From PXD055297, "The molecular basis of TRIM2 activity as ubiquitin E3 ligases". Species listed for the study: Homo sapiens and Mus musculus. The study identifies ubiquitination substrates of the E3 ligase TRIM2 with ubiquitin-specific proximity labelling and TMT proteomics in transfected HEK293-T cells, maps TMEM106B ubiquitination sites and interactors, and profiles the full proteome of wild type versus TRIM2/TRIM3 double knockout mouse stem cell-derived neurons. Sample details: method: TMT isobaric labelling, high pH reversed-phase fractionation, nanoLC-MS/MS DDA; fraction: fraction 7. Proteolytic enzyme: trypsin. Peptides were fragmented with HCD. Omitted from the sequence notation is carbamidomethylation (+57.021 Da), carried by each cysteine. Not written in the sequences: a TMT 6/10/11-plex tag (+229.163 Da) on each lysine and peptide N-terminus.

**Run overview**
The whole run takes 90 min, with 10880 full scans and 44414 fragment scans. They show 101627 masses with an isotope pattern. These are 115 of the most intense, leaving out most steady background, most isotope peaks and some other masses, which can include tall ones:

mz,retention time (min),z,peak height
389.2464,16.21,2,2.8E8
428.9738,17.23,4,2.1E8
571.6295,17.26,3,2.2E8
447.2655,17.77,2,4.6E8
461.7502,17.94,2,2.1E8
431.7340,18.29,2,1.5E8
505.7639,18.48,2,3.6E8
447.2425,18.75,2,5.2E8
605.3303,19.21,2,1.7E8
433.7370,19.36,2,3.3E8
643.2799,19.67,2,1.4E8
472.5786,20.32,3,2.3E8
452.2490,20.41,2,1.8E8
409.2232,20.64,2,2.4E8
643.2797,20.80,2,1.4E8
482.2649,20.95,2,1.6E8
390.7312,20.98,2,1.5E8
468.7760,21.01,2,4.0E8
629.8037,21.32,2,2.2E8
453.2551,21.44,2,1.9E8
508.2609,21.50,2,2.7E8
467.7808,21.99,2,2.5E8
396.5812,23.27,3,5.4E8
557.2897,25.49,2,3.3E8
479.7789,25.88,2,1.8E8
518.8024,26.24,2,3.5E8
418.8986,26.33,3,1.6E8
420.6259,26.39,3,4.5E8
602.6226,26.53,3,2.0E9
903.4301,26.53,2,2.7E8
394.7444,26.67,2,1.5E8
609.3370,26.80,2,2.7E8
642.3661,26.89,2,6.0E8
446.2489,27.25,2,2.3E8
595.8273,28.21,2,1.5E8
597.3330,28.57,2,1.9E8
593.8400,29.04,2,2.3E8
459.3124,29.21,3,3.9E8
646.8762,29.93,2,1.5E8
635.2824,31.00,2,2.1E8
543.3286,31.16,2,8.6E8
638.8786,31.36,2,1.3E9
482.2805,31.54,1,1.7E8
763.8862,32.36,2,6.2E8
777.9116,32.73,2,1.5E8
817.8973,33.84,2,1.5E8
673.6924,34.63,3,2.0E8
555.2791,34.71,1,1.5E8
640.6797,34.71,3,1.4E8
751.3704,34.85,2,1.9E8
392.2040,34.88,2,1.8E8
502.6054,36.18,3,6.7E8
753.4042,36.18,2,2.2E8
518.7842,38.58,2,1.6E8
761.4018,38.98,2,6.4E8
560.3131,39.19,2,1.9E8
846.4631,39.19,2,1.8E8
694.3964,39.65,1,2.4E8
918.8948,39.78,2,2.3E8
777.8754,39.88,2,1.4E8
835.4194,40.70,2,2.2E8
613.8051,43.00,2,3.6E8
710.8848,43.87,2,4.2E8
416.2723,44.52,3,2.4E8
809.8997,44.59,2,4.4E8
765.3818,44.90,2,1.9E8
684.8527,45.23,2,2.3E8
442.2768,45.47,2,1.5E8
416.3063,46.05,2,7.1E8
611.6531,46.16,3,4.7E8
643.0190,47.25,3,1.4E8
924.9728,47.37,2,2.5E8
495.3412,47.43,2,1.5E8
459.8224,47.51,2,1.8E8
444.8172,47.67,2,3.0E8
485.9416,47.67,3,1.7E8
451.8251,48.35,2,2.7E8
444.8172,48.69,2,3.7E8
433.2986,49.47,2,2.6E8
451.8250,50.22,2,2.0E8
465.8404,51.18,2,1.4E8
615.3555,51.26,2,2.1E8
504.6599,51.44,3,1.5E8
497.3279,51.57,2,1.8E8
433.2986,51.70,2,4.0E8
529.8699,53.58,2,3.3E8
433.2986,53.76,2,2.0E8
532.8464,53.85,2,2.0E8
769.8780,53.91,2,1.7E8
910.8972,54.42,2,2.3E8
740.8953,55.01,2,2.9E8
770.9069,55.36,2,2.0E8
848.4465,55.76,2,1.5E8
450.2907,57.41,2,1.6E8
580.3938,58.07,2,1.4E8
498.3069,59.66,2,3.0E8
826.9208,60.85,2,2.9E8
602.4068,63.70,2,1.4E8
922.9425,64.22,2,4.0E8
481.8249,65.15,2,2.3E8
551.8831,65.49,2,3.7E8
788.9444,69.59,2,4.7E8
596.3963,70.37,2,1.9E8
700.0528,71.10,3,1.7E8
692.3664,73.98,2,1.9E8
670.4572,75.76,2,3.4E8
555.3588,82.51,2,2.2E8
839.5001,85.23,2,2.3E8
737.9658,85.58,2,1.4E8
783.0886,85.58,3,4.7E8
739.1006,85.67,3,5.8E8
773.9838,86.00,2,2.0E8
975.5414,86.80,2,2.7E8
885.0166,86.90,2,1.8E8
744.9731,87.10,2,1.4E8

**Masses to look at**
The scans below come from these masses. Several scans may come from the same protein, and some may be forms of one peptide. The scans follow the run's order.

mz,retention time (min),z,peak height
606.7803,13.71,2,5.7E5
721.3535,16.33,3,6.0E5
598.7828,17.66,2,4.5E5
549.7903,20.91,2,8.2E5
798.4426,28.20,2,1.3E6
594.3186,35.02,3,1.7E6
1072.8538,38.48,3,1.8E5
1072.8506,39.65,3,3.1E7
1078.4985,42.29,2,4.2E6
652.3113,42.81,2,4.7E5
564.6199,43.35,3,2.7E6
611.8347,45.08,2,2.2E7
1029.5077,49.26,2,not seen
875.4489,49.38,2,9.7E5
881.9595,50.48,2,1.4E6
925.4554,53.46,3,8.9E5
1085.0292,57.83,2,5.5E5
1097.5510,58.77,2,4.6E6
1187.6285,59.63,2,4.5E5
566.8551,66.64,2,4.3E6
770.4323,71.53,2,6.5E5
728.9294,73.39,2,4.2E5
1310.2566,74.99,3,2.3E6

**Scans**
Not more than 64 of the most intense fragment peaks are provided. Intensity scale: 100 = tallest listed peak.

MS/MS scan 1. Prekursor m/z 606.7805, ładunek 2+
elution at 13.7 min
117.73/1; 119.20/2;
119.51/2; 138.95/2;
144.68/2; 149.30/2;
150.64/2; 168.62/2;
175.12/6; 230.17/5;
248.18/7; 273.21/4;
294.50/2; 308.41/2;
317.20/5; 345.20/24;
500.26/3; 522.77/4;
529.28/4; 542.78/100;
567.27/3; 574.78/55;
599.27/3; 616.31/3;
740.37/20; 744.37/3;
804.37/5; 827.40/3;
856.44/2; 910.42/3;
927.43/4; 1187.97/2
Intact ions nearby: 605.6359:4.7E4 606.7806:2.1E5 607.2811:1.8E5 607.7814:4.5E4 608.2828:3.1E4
Proposed peptide: DPSSQM[+15.9949]M[+15.9949]R
Assignment confidence: almost certain, 99%
Source protein: ATP-dependent RNA helicase DDX54 (Ddx54, Q8K4L0)
Peaks accounted for: p-CH4SO++ (574.78), b1 (345.20), y1 (175.12), cleaved tag (230.17), a1 (317.20), b3 (529.28), b6-CH4SO (827.40), b5 (744.37), b4 (616.31)

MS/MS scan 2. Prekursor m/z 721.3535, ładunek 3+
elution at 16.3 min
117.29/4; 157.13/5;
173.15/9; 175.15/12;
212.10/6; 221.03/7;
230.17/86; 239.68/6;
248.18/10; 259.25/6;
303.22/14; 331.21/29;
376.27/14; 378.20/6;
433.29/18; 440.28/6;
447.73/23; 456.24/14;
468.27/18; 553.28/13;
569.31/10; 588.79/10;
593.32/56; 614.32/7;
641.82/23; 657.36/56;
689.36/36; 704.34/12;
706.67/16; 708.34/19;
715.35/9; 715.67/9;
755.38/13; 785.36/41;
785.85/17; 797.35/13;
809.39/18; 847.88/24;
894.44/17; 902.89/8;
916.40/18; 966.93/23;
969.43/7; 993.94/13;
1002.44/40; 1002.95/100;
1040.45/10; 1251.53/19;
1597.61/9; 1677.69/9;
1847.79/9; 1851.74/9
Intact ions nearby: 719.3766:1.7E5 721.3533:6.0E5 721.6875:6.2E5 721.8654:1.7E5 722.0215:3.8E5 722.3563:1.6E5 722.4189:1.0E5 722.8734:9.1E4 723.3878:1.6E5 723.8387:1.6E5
Proposed peptide: THTGERPNACTDCGK
Assignment confidence: almost certain, 99%
Source protein: Zinc finger protein 787 (Znf787, Q8BIF9)
Peaks accounted for: cleaved tag (230.17), y3 (593.32), b12++ (785.36), b1 (331.21), y13++ (847.88), b6-NH3++ (447.73), y4 (708.34), y9 (1251.53), y2 (433.29), b2 (468.27), y14++ (916.40), y5 (809.39), b6-NH3 (894.44), b6++ (456.24), y1 (376.27), a1 (303.22), b8-NH3++ (553.28), b5 (755.38), y12++ (797.35), y10++ (704.34), y7 (1040.45), b3 (569.31), b9-NH3++ (588.79), p-NH3+++ (715.67), p-H2O+++ (715.35), y6 (969.43), a2 (440.28), int(PN) (212.10), b5++ (378.20)

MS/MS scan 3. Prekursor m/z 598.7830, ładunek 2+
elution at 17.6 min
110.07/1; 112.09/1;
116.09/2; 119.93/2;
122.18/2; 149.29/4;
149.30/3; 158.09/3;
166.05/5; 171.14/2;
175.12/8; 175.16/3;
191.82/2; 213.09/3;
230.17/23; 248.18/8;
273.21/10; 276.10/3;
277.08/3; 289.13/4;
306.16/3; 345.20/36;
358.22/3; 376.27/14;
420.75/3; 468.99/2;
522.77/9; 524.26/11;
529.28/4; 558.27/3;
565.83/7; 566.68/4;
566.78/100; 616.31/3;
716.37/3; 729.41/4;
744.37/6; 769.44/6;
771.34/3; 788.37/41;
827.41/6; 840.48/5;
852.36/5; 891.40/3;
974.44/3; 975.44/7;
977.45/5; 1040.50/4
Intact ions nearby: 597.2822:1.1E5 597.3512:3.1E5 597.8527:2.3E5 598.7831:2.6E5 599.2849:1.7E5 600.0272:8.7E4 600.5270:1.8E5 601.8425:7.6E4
Relative to scan 1, this peptide measures about 15.99 Da lighter. Shared peaks include scan 1's b1, b3, b4, b5 and y1.
Proposed peptide: DPSSQM[+15.9949]MR
Assignment confidence: almost certain, 99%
Source protein: ATP-dependent RNA helicase DDX54 (Ddx54, Q8K4L0)
Peaks accounted for: p-CH4SO++ (566.78), y7-CH4SO (788.37), b1 (345.20), cleaved tag (230.17), y1 (175.12), b5 (744.37), y7 (852.36), b3 (529.28), y2-NH3 (289.13), a5 (716.37), b6 (891.40), b4 (616.31), y2 (306.16), y1-NH3 (158.09), immonium R-NH3 (112.09)

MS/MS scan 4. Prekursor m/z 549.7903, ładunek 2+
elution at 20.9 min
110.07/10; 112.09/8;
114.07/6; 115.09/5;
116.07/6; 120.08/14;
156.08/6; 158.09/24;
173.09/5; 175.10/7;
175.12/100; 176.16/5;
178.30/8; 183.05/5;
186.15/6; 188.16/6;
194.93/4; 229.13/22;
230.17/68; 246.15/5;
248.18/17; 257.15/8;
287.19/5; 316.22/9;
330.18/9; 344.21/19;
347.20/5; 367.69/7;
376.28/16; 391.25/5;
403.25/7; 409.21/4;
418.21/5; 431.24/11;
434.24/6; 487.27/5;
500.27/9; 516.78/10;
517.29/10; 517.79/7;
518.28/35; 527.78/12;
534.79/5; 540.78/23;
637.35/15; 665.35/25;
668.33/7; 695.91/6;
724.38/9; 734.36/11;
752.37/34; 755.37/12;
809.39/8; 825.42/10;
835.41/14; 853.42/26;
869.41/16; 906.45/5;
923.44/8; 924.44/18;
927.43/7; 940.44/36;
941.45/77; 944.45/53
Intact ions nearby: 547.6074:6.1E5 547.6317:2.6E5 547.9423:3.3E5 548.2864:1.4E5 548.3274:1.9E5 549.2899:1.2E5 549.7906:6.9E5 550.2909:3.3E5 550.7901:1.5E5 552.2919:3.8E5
Proposed peptide: NSSFSTAR
Assignment confidence: almost certain, 99%
Source protein: SH3 and PX domain-containing protein 2A (Sh3pxd2a, O89032)
Peaks accounted for: y1 (175.12), cleaved tag (230.17), b3 (518.28), b5 (752.37), b6 (853.42), b4 (665.35), y1-NH3 (158.09), p-H2O++ (540.78), y2-NH3 (229.13), b1 (344.21), b7 (924.44), b6-H2O (835.41), immonium F (120.08), y7 (755.37), b2 (431.24), b5-H2O (734.36), a6 (825.42), y3-NH3 (330.18), a1 (316.22), b3-H2O (500.27), a5 (724.38), immonium R-NH3 (112.09), a2 (403.25), y6 (668.33), y4 (434.24), y2 (246.15), y3 (347.20), b7-H2O (906.45), int(TA) (173.09)

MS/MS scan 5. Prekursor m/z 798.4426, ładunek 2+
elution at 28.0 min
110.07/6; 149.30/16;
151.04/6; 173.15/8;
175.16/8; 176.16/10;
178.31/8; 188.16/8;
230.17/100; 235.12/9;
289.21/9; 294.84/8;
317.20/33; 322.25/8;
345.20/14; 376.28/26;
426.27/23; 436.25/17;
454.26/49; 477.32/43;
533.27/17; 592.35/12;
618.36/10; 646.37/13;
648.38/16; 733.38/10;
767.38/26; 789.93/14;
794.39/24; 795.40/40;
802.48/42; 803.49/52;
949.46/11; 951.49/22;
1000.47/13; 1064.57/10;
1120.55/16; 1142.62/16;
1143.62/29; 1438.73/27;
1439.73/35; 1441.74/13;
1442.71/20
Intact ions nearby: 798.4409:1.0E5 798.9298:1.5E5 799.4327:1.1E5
Proposed peptide: SHPQDPIDTK
Assignment confidence: almost certain, 99%
Source protein: Glutamine--tRNA ligase (Qars1, Q8BML9)
Peaks accounted for: cleaved tag (230.17), b2 (454.26), y2 (477.32), y5 (802.48), b1 (317.20), y1 (376.28), b5 (794.39), a2 (426.27), b2-H2O (436.25), y8 (1142.62), p-NH3++ (789.93), y3 (592.35), a1 (289.21), immonium H (110.07)
Apparently also in the isolation window: DTSLSSEGNTK (2+), giving b3 (533.27), b7 (949.46), y7 (951.49), y8 (1064.57)

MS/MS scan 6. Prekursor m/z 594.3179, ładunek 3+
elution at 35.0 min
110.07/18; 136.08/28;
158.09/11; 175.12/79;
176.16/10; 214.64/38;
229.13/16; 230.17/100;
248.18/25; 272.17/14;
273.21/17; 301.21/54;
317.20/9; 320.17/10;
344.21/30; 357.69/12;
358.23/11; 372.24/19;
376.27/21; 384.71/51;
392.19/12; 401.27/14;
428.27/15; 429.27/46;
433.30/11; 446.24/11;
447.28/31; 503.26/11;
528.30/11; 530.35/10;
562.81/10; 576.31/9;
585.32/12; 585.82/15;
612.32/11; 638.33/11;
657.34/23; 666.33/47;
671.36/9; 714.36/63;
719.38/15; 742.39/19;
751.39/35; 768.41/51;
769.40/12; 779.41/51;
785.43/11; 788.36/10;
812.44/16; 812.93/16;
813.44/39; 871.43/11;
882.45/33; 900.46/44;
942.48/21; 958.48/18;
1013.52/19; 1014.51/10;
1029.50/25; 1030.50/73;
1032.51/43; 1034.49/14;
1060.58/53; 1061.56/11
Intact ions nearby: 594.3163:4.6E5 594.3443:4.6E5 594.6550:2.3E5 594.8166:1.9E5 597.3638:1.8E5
Proposed peptide: NPSEGVSLPAGDRPR
Assignment confidence: highly likely, 90%
Source protein: RNA polymerase II-associated protein 3 (Rpap3, Q9D706)
Peaks accounted for: cleaved tag (230.17), y1 (175.12), b5 (714.36), y7 (768.41), y7++ (384.71), b7 (900.46), b6 (813.44), y3++ (214.64), y7-NH3 (751.39), b7-H2O (882.45), b1 (344.21), b4 (657.34), y3 (428.27), y14++ (719.38), y2 (272.17), b3 (528.30), y1-NH3 (158.09), y11++ (562.81), y6 (671.36)

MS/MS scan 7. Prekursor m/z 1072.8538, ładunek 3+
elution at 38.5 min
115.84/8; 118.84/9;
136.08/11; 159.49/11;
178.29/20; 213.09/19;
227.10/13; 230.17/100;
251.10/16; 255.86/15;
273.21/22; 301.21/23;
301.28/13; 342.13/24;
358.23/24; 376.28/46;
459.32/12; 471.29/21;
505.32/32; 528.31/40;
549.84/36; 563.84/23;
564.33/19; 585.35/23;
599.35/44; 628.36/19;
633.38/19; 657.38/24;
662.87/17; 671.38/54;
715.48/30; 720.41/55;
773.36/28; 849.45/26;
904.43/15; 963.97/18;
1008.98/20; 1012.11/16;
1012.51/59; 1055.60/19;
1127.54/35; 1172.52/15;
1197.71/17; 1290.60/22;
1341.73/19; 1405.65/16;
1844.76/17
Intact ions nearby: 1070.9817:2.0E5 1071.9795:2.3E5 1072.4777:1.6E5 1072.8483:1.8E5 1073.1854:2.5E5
Proposed peptide: QKPENAAGSPDEEDYDYESQEK
Assignment confidence: almost certain, 99%
Source protein: Microtubule-associated protein 1B (Map1b, P14873)
Peaks accounted for: cleaved tag (230.17), y6 (1012.51), y4 (720.41), b9++ (671.38), y1 (376.28), b7++ (599.35), b5++ (528.31), y7 (1127.54), y2 (505.32), b2 (715.48), y5 (849.45), b1 (358.23), int(PDE) (342.13), b6++ (563.84), y8 (1290.60), b4++ (471.29), y3 (633.38), int(PD) (213.09), b14++ (963.97), b7 (1197.71), b9-NH3++ (662.87), int(PE) (227.10), immonium Y (136.08)

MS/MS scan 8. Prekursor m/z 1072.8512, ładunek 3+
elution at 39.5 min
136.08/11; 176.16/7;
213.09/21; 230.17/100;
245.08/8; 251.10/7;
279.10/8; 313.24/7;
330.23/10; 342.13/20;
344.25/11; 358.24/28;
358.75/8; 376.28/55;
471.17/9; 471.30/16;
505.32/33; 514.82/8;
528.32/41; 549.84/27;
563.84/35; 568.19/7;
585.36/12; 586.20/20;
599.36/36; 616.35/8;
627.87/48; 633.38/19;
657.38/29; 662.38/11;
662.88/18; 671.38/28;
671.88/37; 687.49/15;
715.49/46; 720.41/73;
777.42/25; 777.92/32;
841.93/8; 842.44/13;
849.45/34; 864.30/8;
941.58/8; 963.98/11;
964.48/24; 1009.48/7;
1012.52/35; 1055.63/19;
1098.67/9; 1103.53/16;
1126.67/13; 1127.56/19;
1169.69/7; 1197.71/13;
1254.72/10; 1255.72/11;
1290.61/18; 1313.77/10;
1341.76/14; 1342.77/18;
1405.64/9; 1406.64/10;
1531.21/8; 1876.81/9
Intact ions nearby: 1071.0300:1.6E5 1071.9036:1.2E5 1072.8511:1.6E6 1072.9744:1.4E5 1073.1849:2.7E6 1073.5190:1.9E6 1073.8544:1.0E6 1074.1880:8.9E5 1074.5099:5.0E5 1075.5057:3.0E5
The same precursor as scan 7. Recurring here: scan 7's b14++, y1, y2, y3, y4, y5, y6 and y8.
Proposed peptide: QKPENAAGSPDEEDYDYESQEK
Assignment confidence: almost certain, 99%
Source protein: Microtubule-associated protein 1B (Map1b, P14873)
Peaks accounted for: cleaved tag (230.17), y4 (720.41), y1 (376.28), b8++ (627.87), b2 (715.49), b5++ (528.32), b9++ isotope (671.88), b7++ (599.36), y6 (1012.52), b6++ (563.84), y5 (849.45), y2 (505.32), b11++ isotope (777.92), b9++ (671.38), b11++ (777.42), b14++ isotope (964.48), int(PD) (213.09), int(PDE) (342.13), int(PDEED) (586.20), y3 (633.38), b5 (1055.63), y8 (1290.61), b9 isotope (1342.77), b4++ (471.30), a2 (687.49), b9 (1341.76), b6 (1126.67), b7 (1197.71), immonium Y (136.08), b9-H2O++ (662.38), b8 isotope (1255.72), b14++ (963.98), y9 isotope (1406.64), a9 (1313.77), b8 (1254.72), a1 (330.23), int(PDEE) (471.17), a6 (1098.67), y9 (1405.64), b4 (941.58), y3-NH3 (616.35), int(DE) (245.08), int(DY) (279.10), int(DY-CO) (251.10)

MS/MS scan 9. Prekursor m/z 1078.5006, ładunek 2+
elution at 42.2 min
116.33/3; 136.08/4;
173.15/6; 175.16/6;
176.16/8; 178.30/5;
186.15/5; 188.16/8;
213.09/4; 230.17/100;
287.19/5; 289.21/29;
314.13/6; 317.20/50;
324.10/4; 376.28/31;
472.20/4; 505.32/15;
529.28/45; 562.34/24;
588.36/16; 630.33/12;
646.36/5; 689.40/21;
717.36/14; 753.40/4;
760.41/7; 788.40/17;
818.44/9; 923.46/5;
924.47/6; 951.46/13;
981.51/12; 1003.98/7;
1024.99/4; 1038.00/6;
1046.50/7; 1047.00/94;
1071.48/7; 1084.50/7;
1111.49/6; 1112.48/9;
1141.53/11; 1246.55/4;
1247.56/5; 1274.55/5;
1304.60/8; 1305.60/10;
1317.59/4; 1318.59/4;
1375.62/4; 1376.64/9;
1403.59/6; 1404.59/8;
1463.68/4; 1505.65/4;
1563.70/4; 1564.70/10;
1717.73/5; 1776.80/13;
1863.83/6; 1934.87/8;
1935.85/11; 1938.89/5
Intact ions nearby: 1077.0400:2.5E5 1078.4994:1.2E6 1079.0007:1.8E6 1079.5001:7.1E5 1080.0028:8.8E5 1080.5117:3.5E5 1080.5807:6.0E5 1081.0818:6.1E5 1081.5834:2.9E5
Proposed peptide: SPDTSAYCYETM[+15.9949]EK
Assignment confidence: almost certain, 99%
Source protein: Microtubule-associated protein 1B (Map1b, P14873)
Peaks accounted for: cleaved tag (230.17), b1 (317.20), b3 (529.28), y1 (376.28), a1 (289.21), b6 (788.40), y3-CH4SO (588.36), y2 (505.32), b5 (717.36), b7 (951.46), b4 (630.33), y6-CH4SO (981.51), y7-CH4SO (1141.53), y8-CH4SO isotope (1305.60), y5-CH4SO (818.44), b10 isotope (1404.59), y8-CH4SO (1304.60), a6 (760.41), p-CH4SO++ (1046.50), b8 (1111.49), b10 (1403.59), int(PDT) (314.13), b9 (1274.55), a9 isotope (1247.56), a7 (923.46), y4 (753.40), immonium Y (136.08), int(PDTSA) (472.20), a9 (1246.55)

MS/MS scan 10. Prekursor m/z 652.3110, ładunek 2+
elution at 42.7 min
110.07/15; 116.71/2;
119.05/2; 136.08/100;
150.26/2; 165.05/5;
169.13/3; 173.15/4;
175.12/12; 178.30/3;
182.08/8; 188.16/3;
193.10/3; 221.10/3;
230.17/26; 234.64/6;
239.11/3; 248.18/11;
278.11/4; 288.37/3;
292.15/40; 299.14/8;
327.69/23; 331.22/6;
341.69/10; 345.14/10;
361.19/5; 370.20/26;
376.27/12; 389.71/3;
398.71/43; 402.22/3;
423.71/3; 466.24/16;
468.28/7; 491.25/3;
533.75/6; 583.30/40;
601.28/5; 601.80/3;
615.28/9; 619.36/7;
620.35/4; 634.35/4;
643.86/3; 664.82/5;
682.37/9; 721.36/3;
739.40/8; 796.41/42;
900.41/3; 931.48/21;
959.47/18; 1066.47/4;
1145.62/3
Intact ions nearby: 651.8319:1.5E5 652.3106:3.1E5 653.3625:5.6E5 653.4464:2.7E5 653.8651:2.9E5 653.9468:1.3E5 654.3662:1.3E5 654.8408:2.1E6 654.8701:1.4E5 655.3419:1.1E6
Proposed peptide: THDVGGYYY
Assignment confidence: almost certain, 99%
Source protein: Microtubule-associated protein 1B (Map1b, P14873)
Peaks accounted for: immonium Y (136.08), b6++ (398.71), b6 (796.41), b3 (583.30), b5++ (370.20), cleaved tag (230.17), a7 (931.48), b7 (959.47), immonium H (110.07), y2 (345.14), b4++ (341.69), b4 (682.37), b5 (739.40), y1 (182.08), b2 (468.28), b1 (331.22), b5-H2O++ (361.19), int(GGY) (278.11), b6-H2O++ (389.71)

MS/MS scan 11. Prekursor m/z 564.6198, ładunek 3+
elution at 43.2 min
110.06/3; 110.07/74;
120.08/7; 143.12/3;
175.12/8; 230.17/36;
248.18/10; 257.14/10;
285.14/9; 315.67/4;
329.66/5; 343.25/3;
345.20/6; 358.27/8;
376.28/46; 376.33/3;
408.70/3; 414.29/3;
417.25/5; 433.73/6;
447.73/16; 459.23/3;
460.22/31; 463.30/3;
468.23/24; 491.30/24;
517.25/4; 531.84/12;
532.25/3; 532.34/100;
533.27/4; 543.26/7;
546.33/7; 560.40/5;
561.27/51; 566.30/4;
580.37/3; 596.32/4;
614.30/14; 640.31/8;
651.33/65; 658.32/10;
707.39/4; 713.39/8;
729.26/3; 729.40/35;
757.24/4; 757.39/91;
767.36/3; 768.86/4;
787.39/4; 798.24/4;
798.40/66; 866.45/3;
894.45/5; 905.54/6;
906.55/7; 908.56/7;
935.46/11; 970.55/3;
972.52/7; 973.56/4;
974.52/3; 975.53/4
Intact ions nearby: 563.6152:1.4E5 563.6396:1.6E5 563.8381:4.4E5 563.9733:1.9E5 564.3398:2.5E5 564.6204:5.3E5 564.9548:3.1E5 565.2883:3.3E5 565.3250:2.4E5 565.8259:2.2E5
Proposed peptide: DDTPVHFCDK
Assignment confidence: almost certain, 99%
Source protein: E3 ubiquitin-protein ligase Hakai (Cbll1, Q9JIY2)
Peaks accounted for: b5 (757.39), immonium H (110.07), y4 (798.40), y3 (651.33), b3 (561.27), y1 (376.28), cleaved tag (230.17), a5 (729.40), b2 (460.22), y5++ (468.23), y2 (491.30), b6++ (447.73), y5 (935.46), int(HF-CO) (257.14), b4 (658.32), int(HF) (285.14), b4-H2O (640.31), y1-H2O (358.27), immonium F (120.08), b3-H2O (543.26), b1 (345.20), b6 (894.45), y7++ (566.30), y5-H2O++ (459.23), a6 (866.45)

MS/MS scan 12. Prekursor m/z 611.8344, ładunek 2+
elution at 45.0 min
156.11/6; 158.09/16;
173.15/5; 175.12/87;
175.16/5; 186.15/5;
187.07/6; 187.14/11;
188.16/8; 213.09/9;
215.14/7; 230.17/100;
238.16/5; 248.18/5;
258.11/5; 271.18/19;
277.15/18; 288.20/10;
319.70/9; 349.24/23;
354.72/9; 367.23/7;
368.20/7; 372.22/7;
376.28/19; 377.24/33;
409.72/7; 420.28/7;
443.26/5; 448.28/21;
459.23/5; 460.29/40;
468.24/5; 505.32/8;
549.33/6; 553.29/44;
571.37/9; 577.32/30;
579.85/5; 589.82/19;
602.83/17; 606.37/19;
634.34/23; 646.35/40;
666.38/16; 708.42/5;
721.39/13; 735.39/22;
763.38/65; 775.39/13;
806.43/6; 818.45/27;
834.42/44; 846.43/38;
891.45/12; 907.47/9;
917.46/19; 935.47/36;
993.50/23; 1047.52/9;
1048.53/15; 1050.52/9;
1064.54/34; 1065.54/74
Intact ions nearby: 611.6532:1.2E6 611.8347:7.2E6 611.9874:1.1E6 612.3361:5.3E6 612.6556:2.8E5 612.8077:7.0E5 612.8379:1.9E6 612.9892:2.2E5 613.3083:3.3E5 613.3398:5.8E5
Proposed peptide: FAEGEATLR
Assignment confidence: almost certain, 99%
Source protein: Glutamine--tRNA ligase (Qars1, Q8BML9)
Peaks accounted for: cleaved tag (230.17), y1 (175.12), b5 (763.38), b6 (834.42), y6 (646.35), y4 (460.29), y8 (846.43), b7 (935.47), b1 (377.24), b3 (577.32), a1 (349.24), b4 (634.34), a5 (735.39), b2 (448.28), y2-NH3 (271.18), b7-H2O (917.46), p-H2O++ (602.83), y1-NH3 (158.09), y7 (775.39), int(TL-CO) (187.14), y2 (288.20), a7 (907.47), int(TL) (215.14), a2 (420.28), y3-NH3 (372.22), a6 (806.43), a3 (549.33), int(EG) (187.07), y4-NH3 (443.26), int(AEG) (258.11)

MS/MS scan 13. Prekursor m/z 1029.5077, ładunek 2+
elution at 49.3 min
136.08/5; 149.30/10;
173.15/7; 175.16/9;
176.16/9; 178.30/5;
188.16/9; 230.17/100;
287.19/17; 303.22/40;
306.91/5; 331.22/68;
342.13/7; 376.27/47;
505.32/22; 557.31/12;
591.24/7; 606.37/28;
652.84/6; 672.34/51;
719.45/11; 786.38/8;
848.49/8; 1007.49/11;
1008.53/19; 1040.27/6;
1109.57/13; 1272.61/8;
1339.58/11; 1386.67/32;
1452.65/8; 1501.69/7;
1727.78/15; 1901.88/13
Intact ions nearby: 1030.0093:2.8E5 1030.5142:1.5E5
Proposed peptide: TPEDGGYTCEITEK
Assignment confidence: almost certain, 99%
Source protein: Microtubule-associated protein 1B (Map1b, P14873)
Peaks accounted for: cleaved tag (230.17), b1 (331.22), b4 (672.34), y1 (376.27), a1 (303.22), y10 (1386.67), y3 (606.37), y2 (505.32), y6 (1008.53), y13 (1727.78), y7 (1109.57), b3 (557.31), b10 (1339.58), y4 (719.45), y5 (848.49), b6 (786.38), b11 (1452.65), y11 (1501.69), int(PED) (342.13), immonium Y (136.08)

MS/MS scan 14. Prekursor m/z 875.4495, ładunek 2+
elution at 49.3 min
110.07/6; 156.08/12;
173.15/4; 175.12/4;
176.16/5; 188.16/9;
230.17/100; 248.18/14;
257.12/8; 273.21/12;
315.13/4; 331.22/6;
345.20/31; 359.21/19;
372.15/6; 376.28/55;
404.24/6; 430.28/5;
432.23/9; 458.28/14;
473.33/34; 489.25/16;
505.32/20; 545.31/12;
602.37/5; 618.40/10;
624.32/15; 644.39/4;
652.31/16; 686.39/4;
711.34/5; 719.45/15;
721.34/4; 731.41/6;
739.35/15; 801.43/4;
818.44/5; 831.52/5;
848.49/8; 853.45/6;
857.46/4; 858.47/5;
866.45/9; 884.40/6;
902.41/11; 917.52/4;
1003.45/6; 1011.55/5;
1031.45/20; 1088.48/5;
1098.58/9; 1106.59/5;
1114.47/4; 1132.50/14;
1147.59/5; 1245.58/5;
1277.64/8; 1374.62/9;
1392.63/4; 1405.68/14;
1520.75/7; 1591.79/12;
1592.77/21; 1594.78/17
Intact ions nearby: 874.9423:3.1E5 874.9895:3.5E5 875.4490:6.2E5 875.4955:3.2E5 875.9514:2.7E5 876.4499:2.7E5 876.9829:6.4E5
Proposed peptide: DSGYSYETIEK
Assignment confidence: almost certain, 99%
Source protein: Microtubule-associated protein 1B (Map1b, P14873)
Peaks accounted for: cleaved tag (230.17), y1 (376.28), b1 (345.20), y2 (505.32), b7 (1031.45), b3 (489.25), b4 (652.31), a4 (624.32), y4 (719.45), b5 (739.35), b8 (1132.50), b6 (902.41), y3 (618.40), p-H2O++ (866.45), y7 (1098.58), b10 (1374.62), b2 (432.23), y5 (848.49), a2 (404.24), b6-H2O (884.40), a7 (1003.45), y6 (1011.55), b9 (1245.58), b5-H2O (721.34)

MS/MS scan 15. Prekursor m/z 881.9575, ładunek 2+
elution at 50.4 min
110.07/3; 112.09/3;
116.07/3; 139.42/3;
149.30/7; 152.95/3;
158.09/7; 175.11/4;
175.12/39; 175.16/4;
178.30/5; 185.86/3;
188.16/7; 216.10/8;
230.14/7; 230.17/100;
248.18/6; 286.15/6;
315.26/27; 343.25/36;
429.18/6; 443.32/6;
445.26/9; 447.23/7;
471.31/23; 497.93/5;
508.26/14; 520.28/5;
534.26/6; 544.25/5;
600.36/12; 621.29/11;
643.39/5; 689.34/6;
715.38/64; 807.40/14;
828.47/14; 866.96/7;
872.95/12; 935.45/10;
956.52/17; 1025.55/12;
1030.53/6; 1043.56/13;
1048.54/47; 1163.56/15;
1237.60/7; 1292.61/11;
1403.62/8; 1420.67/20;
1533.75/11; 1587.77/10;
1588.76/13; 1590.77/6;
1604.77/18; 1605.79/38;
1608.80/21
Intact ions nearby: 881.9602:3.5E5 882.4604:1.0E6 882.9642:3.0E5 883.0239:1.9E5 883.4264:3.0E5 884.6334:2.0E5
Proposed peptide: LQEDLQSVSSGSQR
Assignment confidence: almost certain, 99%
Source protein: Diacylglycerol kinase iota (Dgki, D3YWQ0)
Peaks accounted for: cleaved tag (230.17), b4 (715.38), y10 (1048.54), y1 (175.12), b1 (343.25), a1 (315.26), b2 (471.31), y13 (1420.67), b6 (956.52), y11 (1163.56), b5 (828.47), y8 (807.40), b7 (1043.56), b3 (600.36), p-H2O++ (872.95), b7-H2O (1025.55), y6 (621.29), y12 (1292.61), y9 (935.45), y13-NH3 (1403.62), int(QS) (216.10), y4 (447.23), y1-NH3 (158.09), y2-NH3 (286.15), a2 (443.32), y10-H2O (1030.53), y5 (534.26), immonium R-NH3 (112.09)

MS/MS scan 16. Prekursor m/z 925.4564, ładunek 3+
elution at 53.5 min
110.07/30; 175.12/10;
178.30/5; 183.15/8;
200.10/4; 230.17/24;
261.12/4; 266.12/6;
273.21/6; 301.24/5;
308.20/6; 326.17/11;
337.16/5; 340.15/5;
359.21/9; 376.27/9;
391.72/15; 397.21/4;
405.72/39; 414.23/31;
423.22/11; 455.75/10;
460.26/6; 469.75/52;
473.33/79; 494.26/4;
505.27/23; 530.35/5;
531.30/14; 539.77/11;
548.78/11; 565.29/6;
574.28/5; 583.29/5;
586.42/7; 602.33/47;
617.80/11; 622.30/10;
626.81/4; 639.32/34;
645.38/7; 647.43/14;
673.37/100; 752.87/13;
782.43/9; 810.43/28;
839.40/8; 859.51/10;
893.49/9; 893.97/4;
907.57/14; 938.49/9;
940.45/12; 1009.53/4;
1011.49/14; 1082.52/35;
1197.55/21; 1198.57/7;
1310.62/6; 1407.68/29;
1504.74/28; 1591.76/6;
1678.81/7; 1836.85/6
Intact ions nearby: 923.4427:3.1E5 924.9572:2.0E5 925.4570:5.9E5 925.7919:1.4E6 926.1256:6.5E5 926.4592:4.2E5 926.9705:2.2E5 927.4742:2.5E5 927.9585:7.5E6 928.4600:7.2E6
Proposed peptide: ETAAAHQASSSPPIDAATAEPYGFR
Assignment confidence: almost certain, 99%
Source protein: Microtubule-associated protein 1B (Map1b, P14873)
Peaks accounted for: b5 (673.37), b7++ (469.75), b4 (602.33), b6++ (405.72), y10 (1082.52), y5 (639.32), immonium H (110.07), y13 (1407.68), y14 (1504.74), b6 (810.43), cleaved tag (230.17), b8++ (505.27), y11 (1197.55), y9 (1011.49), b3 (531.30), y14++ (752.87), y8 (940.45), int(PPID) (423.22), b9-H2O++ (539.77), int(PID) (326.17), b9++ (548.78), y5-NH3 (622.30), y1 (175.12), b1 (359.21), b7 (938.49), y7 (839.40), y16 (1678.81), a5 (645.38), b2 (460.26), y15 (1591.76), int(PPIDAA) (565.29), int(PPI) (308.20), int(HQ) (266.12), y12 (1310.62), int(AHQ) (337.16), b10-H2O++ (583.29), b11-H2O++ (626.81), int(QA) (200.10), int(PPIDA) (494.26), b8 (1009.53), int(PY) (261.12)

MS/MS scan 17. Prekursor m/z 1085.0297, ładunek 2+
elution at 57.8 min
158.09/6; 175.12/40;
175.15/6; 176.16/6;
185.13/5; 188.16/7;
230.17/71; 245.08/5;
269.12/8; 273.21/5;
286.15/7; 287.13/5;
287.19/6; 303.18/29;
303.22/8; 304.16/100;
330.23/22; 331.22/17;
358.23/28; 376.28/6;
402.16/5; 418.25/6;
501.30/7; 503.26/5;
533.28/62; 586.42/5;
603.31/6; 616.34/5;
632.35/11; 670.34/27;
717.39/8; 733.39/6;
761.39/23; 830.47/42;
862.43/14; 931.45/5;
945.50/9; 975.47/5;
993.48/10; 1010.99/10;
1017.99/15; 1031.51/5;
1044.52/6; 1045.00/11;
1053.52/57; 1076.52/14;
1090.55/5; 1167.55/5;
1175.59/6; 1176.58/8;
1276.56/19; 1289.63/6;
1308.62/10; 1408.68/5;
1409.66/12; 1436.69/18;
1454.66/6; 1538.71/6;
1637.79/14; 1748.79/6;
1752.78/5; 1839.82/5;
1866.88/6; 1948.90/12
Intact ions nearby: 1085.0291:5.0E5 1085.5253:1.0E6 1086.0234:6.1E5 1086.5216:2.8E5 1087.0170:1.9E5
Proposed peptide: TSDVETMSSQSALALDER
Assignment confidence: almost certain, 99%
Source protein: Microtubule-associated protein 1B (Map1b, P14873)
Peaks accounted for: y2 (304.16), cleaved tag (230.17), b3 (533.28), y1 (175.12), b5 (761.39), b1 (331.22), b6 (862.43), b14 (1637.79), p-NH3++ (1076.52), b4 (632.35), b7 (993.48), a1 (303.22), y11 (1176.58), y2-H2O (286.15), y1-NH3 (158.09), b2 (418.25), a5 (733.39), y5 (603.31), y3-NH3 (402.16), b9 (1167.55), int(DE) (245.08), y2-NH3 (287.13), b7-H2O (975.47), y13 (1408.68), int(AL) (185.13)

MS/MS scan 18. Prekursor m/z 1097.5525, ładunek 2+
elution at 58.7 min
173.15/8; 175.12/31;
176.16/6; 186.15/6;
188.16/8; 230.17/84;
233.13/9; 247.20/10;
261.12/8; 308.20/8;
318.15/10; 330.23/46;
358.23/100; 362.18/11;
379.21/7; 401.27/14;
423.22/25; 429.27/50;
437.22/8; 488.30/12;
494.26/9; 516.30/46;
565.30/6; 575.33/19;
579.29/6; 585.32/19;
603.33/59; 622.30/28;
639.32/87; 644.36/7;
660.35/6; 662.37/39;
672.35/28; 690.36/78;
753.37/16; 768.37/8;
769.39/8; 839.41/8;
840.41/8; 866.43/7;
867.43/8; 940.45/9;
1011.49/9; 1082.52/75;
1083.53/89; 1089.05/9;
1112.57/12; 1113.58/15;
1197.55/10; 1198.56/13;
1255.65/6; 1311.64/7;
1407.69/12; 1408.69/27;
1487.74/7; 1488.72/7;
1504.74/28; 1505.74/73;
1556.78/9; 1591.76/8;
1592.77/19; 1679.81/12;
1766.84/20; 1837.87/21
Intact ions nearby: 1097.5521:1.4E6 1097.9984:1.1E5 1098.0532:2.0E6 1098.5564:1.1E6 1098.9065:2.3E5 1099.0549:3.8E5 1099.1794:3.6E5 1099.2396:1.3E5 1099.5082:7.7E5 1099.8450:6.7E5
Relative to scan 16, this peptide measures about 580.26 Da lighter. Shared peaks include that scan's y7, y8, y9, y10, y11, y13, y14 and y15. Shifted by that mass: that scan's b7 to 358.23 (b1 here), b8 to 429.27 (b2 here).
Proposed peptide: QASSSPPIDAATAEPYGFR
Assignment confidence: almost certain, 99%
Source protein: Microtubule-associated protein 1B (Map1b, P14873)
Peaks accounted for: b1 (358.23), y10 isotope (1083.53), y5 (639.32), cleaved tag (230.17), b5 (690.36), y10 (1082.52), b4 (603.33), b2 (429.27), a1 (330.23), b3 (516.30), a5 (662.37), y1 (175.12), y14 (1504.74), y5-NH3 (622.30), b5-H2O (672.35), int(PPID) (423.22), b4-H2O (585.32), a4 (575.33), b9 isotope (1113.58), a2 (401.27), y11 isotope (1198.56), b9 (1112.57), y13 (1407.69), a3 (488.30), y3-NH3 (362.18), y11 (1197.55), int(PYG) (318.15), int(PY-CO) (233.13), int(PPIDA) (494.26), y8 (940.45), y9 (1011.49), int(PY) (261.12), y7 isotope (840.41), int(PPI) (308.20), y15 (1591.76), y7 (839.41), y6 (768.37), y3 (379.21), int(PPIDAA) (565.30)

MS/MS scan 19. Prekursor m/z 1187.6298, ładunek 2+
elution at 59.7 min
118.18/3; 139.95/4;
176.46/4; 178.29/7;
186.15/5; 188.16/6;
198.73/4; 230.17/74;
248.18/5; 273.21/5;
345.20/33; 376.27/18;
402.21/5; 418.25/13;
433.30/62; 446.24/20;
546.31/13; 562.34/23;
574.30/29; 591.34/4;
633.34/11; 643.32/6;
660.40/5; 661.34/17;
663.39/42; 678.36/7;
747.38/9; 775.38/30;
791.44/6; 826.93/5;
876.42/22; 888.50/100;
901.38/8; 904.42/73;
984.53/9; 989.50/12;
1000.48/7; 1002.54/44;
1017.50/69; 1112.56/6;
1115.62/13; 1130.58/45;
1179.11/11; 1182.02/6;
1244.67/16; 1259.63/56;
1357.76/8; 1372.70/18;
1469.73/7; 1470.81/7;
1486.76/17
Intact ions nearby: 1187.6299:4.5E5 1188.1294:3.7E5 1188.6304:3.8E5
Proposed peptide: DTQSNELIEINPQTEGK
Assignment confidence: almost certain, 99%
Source protein: Collagen alpha-1(XVI) chain (Col16a1, Q8BLX7)
Peaks accounted for: y6 (888.50), cleaved tag (230.17), b6 (904.42), b7 (1017.50), y2 (433.30), b9 (1259.63), b8 (1130.58), y7 (1002.54), y4 (663.39), b1 (345.20), b5 (775.38), b3 (574.30), y3 (562.34), a6 (876.42), b2 (446.24), b10 (1372.70), y1 (376.27), b11 (1486.76), b4 (661.34), y9 (1244.67), y8 (1115.62), a3 (546.31), a2 (418.25), a7 (989.50), a4 (633.34), p-NH3++ (1179.11), a5 (747.38), y7-H2O (984.53), y10 (1357.76), b11-NH3 (1469.73), b7-NH3 (1000.48), y5 (791.44), b8-H2O (1112.56), b4-H2O (643.32)

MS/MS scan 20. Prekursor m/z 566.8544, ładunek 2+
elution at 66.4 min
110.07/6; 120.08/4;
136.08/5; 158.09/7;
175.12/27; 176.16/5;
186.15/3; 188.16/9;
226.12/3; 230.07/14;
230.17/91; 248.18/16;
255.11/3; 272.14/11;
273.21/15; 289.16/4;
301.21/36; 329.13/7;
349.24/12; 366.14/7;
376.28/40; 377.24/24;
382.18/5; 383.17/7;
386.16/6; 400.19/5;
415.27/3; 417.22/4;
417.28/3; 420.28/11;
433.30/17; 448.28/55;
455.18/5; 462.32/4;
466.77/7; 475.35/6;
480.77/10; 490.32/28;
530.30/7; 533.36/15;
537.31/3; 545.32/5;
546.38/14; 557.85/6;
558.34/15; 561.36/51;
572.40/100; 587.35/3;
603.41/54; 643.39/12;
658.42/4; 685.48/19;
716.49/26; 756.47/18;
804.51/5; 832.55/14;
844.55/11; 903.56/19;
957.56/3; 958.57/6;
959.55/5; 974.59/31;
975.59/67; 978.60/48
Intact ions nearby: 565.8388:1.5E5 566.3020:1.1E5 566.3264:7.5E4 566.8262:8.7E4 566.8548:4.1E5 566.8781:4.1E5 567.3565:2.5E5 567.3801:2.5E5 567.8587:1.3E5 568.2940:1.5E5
Proposed peptide: FILIQNR
Assignment confidence: almost certain, 99%
Source protein: AP-2 complex subunit sigma (Ap2s1, P62743)
Peaks accounted for: cleaved tag (230.17), b3 (603.41), b2 (490.32), y1 (175.12), b4 (716.49), b1 (377.24), y6 (756.47), p-NH3++ (558.34), a1 (349.24), y5 (643.39), y2-NH3 (272.14), b5 (844.55), y1-NH3 (158.09), y4 (530.30), p-H2O++ (557.85), y3-NH3 (400.19), immonium F (120.08), y2 (289.16), a2 (462.32), y3 (417.22)

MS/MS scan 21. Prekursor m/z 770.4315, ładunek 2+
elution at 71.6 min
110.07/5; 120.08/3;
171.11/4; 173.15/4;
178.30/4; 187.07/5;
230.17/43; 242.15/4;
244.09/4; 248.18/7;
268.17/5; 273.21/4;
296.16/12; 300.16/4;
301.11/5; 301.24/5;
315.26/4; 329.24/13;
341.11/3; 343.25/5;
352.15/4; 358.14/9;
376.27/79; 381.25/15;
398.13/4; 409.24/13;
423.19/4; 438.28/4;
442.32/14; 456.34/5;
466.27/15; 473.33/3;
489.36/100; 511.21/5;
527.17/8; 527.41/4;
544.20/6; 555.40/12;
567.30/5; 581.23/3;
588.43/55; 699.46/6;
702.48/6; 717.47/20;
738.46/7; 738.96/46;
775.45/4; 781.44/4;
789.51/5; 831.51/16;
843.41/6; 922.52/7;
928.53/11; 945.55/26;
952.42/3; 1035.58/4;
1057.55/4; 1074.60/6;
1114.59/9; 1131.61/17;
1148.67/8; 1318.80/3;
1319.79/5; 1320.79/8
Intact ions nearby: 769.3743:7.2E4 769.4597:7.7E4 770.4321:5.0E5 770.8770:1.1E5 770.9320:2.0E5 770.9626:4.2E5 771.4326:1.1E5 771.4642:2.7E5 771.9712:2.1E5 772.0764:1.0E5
Proposed peptide: unidentified

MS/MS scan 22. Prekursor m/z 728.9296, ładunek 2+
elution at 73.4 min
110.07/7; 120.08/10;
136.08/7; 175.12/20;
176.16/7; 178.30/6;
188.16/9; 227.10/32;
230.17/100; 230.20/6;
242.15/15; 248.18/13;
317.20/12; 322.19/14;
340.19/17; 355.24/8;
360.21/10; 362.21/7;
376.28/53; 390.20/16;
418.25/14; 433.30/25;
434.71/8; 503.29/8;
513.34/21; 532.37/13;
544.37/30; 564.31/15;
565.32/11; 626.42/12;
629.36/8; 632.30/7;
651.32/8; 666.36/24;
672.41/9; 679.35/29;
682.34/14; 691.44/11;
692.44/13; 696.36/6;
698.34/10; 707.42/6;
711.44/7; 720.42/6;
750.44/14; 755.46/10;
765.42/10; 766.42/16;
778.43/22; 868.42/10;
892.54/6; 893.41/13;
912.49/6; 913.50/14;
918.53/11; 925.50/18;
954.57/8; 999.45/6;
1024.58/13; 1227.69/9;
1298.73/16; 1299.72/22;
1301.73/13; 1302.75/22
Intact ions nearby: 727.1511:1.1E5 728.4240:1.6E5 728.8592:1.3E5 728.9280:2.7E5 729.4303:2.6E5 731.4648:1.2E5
Proposed peptide: STFNVFVGK
Assignment confidence: almost certain, 99%
Source protein: Peptidyl-prolyl cis-trans isomerase FKBP9 (Fkbp9, Q9Z247)
Peaks accounted for: cleaved tag (230.17), y1 (376.28), y2 (433.30), b5 (778.43), b6 (925.50), a5 (750.44), b2 (418.25), y3 (532.37), b7 (1024.58), b1 (317.20), b3 (565.32), immonium F (120.08), p-NH3++ (720.42), y6 (892.54)

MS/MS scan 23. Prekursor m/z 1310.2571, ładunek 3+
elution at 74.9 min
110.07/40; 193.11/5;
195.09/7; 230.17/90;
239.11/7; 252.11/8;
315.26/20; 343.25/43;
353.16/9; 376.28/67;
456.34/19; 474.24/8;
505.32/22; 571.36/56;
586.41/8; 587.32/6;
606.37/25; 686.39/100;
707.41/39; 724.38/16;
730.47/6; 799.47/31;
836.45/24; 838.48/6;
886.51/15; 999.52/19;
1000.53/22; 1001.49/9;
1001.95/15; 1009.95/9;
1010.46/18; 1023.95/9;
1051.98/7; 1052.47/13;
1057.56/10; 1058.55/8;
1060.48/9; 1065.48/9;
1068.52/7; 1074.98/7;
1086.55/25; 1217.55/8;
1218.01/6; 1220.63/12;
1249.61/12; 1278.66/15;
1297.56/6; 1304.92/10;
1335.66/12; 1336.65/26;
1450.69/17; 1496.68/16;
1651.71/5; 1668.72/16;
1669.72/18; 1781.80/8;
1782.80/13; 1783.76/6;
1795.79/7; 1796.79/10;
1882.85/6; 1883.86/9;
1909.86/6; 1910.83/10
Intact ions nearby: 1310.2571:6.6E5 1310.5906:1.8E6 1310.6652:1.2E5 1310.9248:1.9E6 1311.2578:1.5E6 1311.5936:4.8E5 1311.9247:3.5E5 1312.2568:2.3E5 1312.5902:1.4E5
Proposed peptide: LLDDISNGYDDTEDGGHTLGDCSYSYETTEK
Assignment confidence: almost certain, 99%
Source protein: Microtubule-associated protein 1B (Map1b, P14873)
Peaks accounted for: b4 (686.39), cleaved tag (230.17), y1 (376.28), b3 (571.36), b1 (343.25), immonium H (110.07), y4 (707.41), b5 (799.47), y9 (1336.65), y3 (606.37), y7 (1086.55), y5 (836.45), y6 isotope (1000.53), y2 (505.32), a1 (315.26), b2 (456.34), y6 (999.52), y15++ (1010.46), y12 isotope (1669.72), b11 (1450.69), y12 (1668.72), y10 (1496.68), b6 (886.51), y15-NH3++ (1001.95), y13 isotope (1782.80), b9 (1220.63), y8 (1249.61), b10 (1335.66), b8 (1057.56), b14 isotope (1796.79), b18-H2O++ (1065.48), y14 isotope (1883.86), int(GGHT) (353.16), b17++ (1023.95), y13 (1781.80), int(GGH) (252.11), int(HT) (239.11), b14 (1795.79), int(GH) (195.09), y14 (1882.85), b16 (1909.86), y21++ (1297.56), y12-NH3 (1651.71)

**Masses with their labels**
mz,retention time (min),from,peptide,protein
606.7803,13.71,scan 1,DPSSQM[+15.9949]M[+15.9949]R,Ddx54
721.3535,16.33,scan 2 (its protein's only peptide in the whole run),THTGERPNACTDCGK,Znf787 (rests on one peptide)
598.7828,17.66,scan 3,DPSSQM[+15.9949]MR,Ddx54
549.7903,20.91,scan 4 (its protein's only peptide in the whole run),NSSFSTAR,Sh3pxd2a (rests on one peptide)
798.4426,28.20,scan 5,SHPQDPIDTK,Qars1
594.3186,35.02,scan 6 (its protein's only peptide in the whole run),NPSEGVSLPAGDRPR,Rpap3 (rests on one peptide)
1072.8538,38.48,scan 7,QKPENAAGSPDEEDYDYESQEK,Map1b
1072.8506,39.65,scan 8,QKPENAAGSPDEEDYDYESQEK,Map1b
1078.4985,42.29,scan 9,SPDTSAYCYETM[+15.9949]EK,Map1b
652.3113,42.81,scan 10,THDVGGYYY,Map1b
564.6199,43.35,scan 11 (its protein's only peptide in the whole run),DDTPVHFCDK,Cbll1 (rests on one peptide)
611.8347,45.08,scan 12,FAEGEATLR,Qars1
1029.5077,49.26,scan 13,TPEDGGYTCEITEK,Map1b
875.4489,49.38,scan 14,DSGYSYETIEK,Map1b
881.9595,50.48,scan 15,LQEDLQSVSSGSQR,Dgki
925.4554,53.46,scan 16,ETAAAHQASSSPPIDAATAEPYGFR,Map1b
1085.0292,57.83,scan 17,TSDVETMSSQSALALDER,Map1b
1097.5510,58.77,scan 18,QASSSPPIDAATAEPYGFR,Map1b
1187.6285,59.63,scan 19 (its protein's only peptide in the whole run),DTQSNELIEINPQTEGK,Col16a1 (rests on one peptide)
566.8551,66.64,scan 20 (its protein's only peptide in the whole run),FILIQNR,Ap2s1 (rests on one peptide)
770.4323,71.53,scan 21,unlabelled,-
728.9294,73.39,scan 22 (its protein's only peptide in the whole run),STFNVFVGK,Fkbp9 (rests on one peptide)
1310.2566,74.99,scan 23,LLDDISNGYDDTEDGGHTLGDCSYSYETTEK,Map1b

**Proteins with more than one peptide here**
- Scans 5 and 12: 2 peptides of Glutamine--tRNA ligase (Qars1, Q8BML9). These scans cover residues 96-105 and 395-403 of its 775 residues.
- Scans 7, 8, 9, 10, 13, 14, 16, 17, 18 and 23: 9 peptides of Microtubule-associated protein 1B (Map1b, P14873). These scans cover residues 1473-1490, 1805-1829, 1869-1890, 1894-1902, 1914-1924, 1928-1941, 1979-2009 and 2030-2043 of its 2464 residues.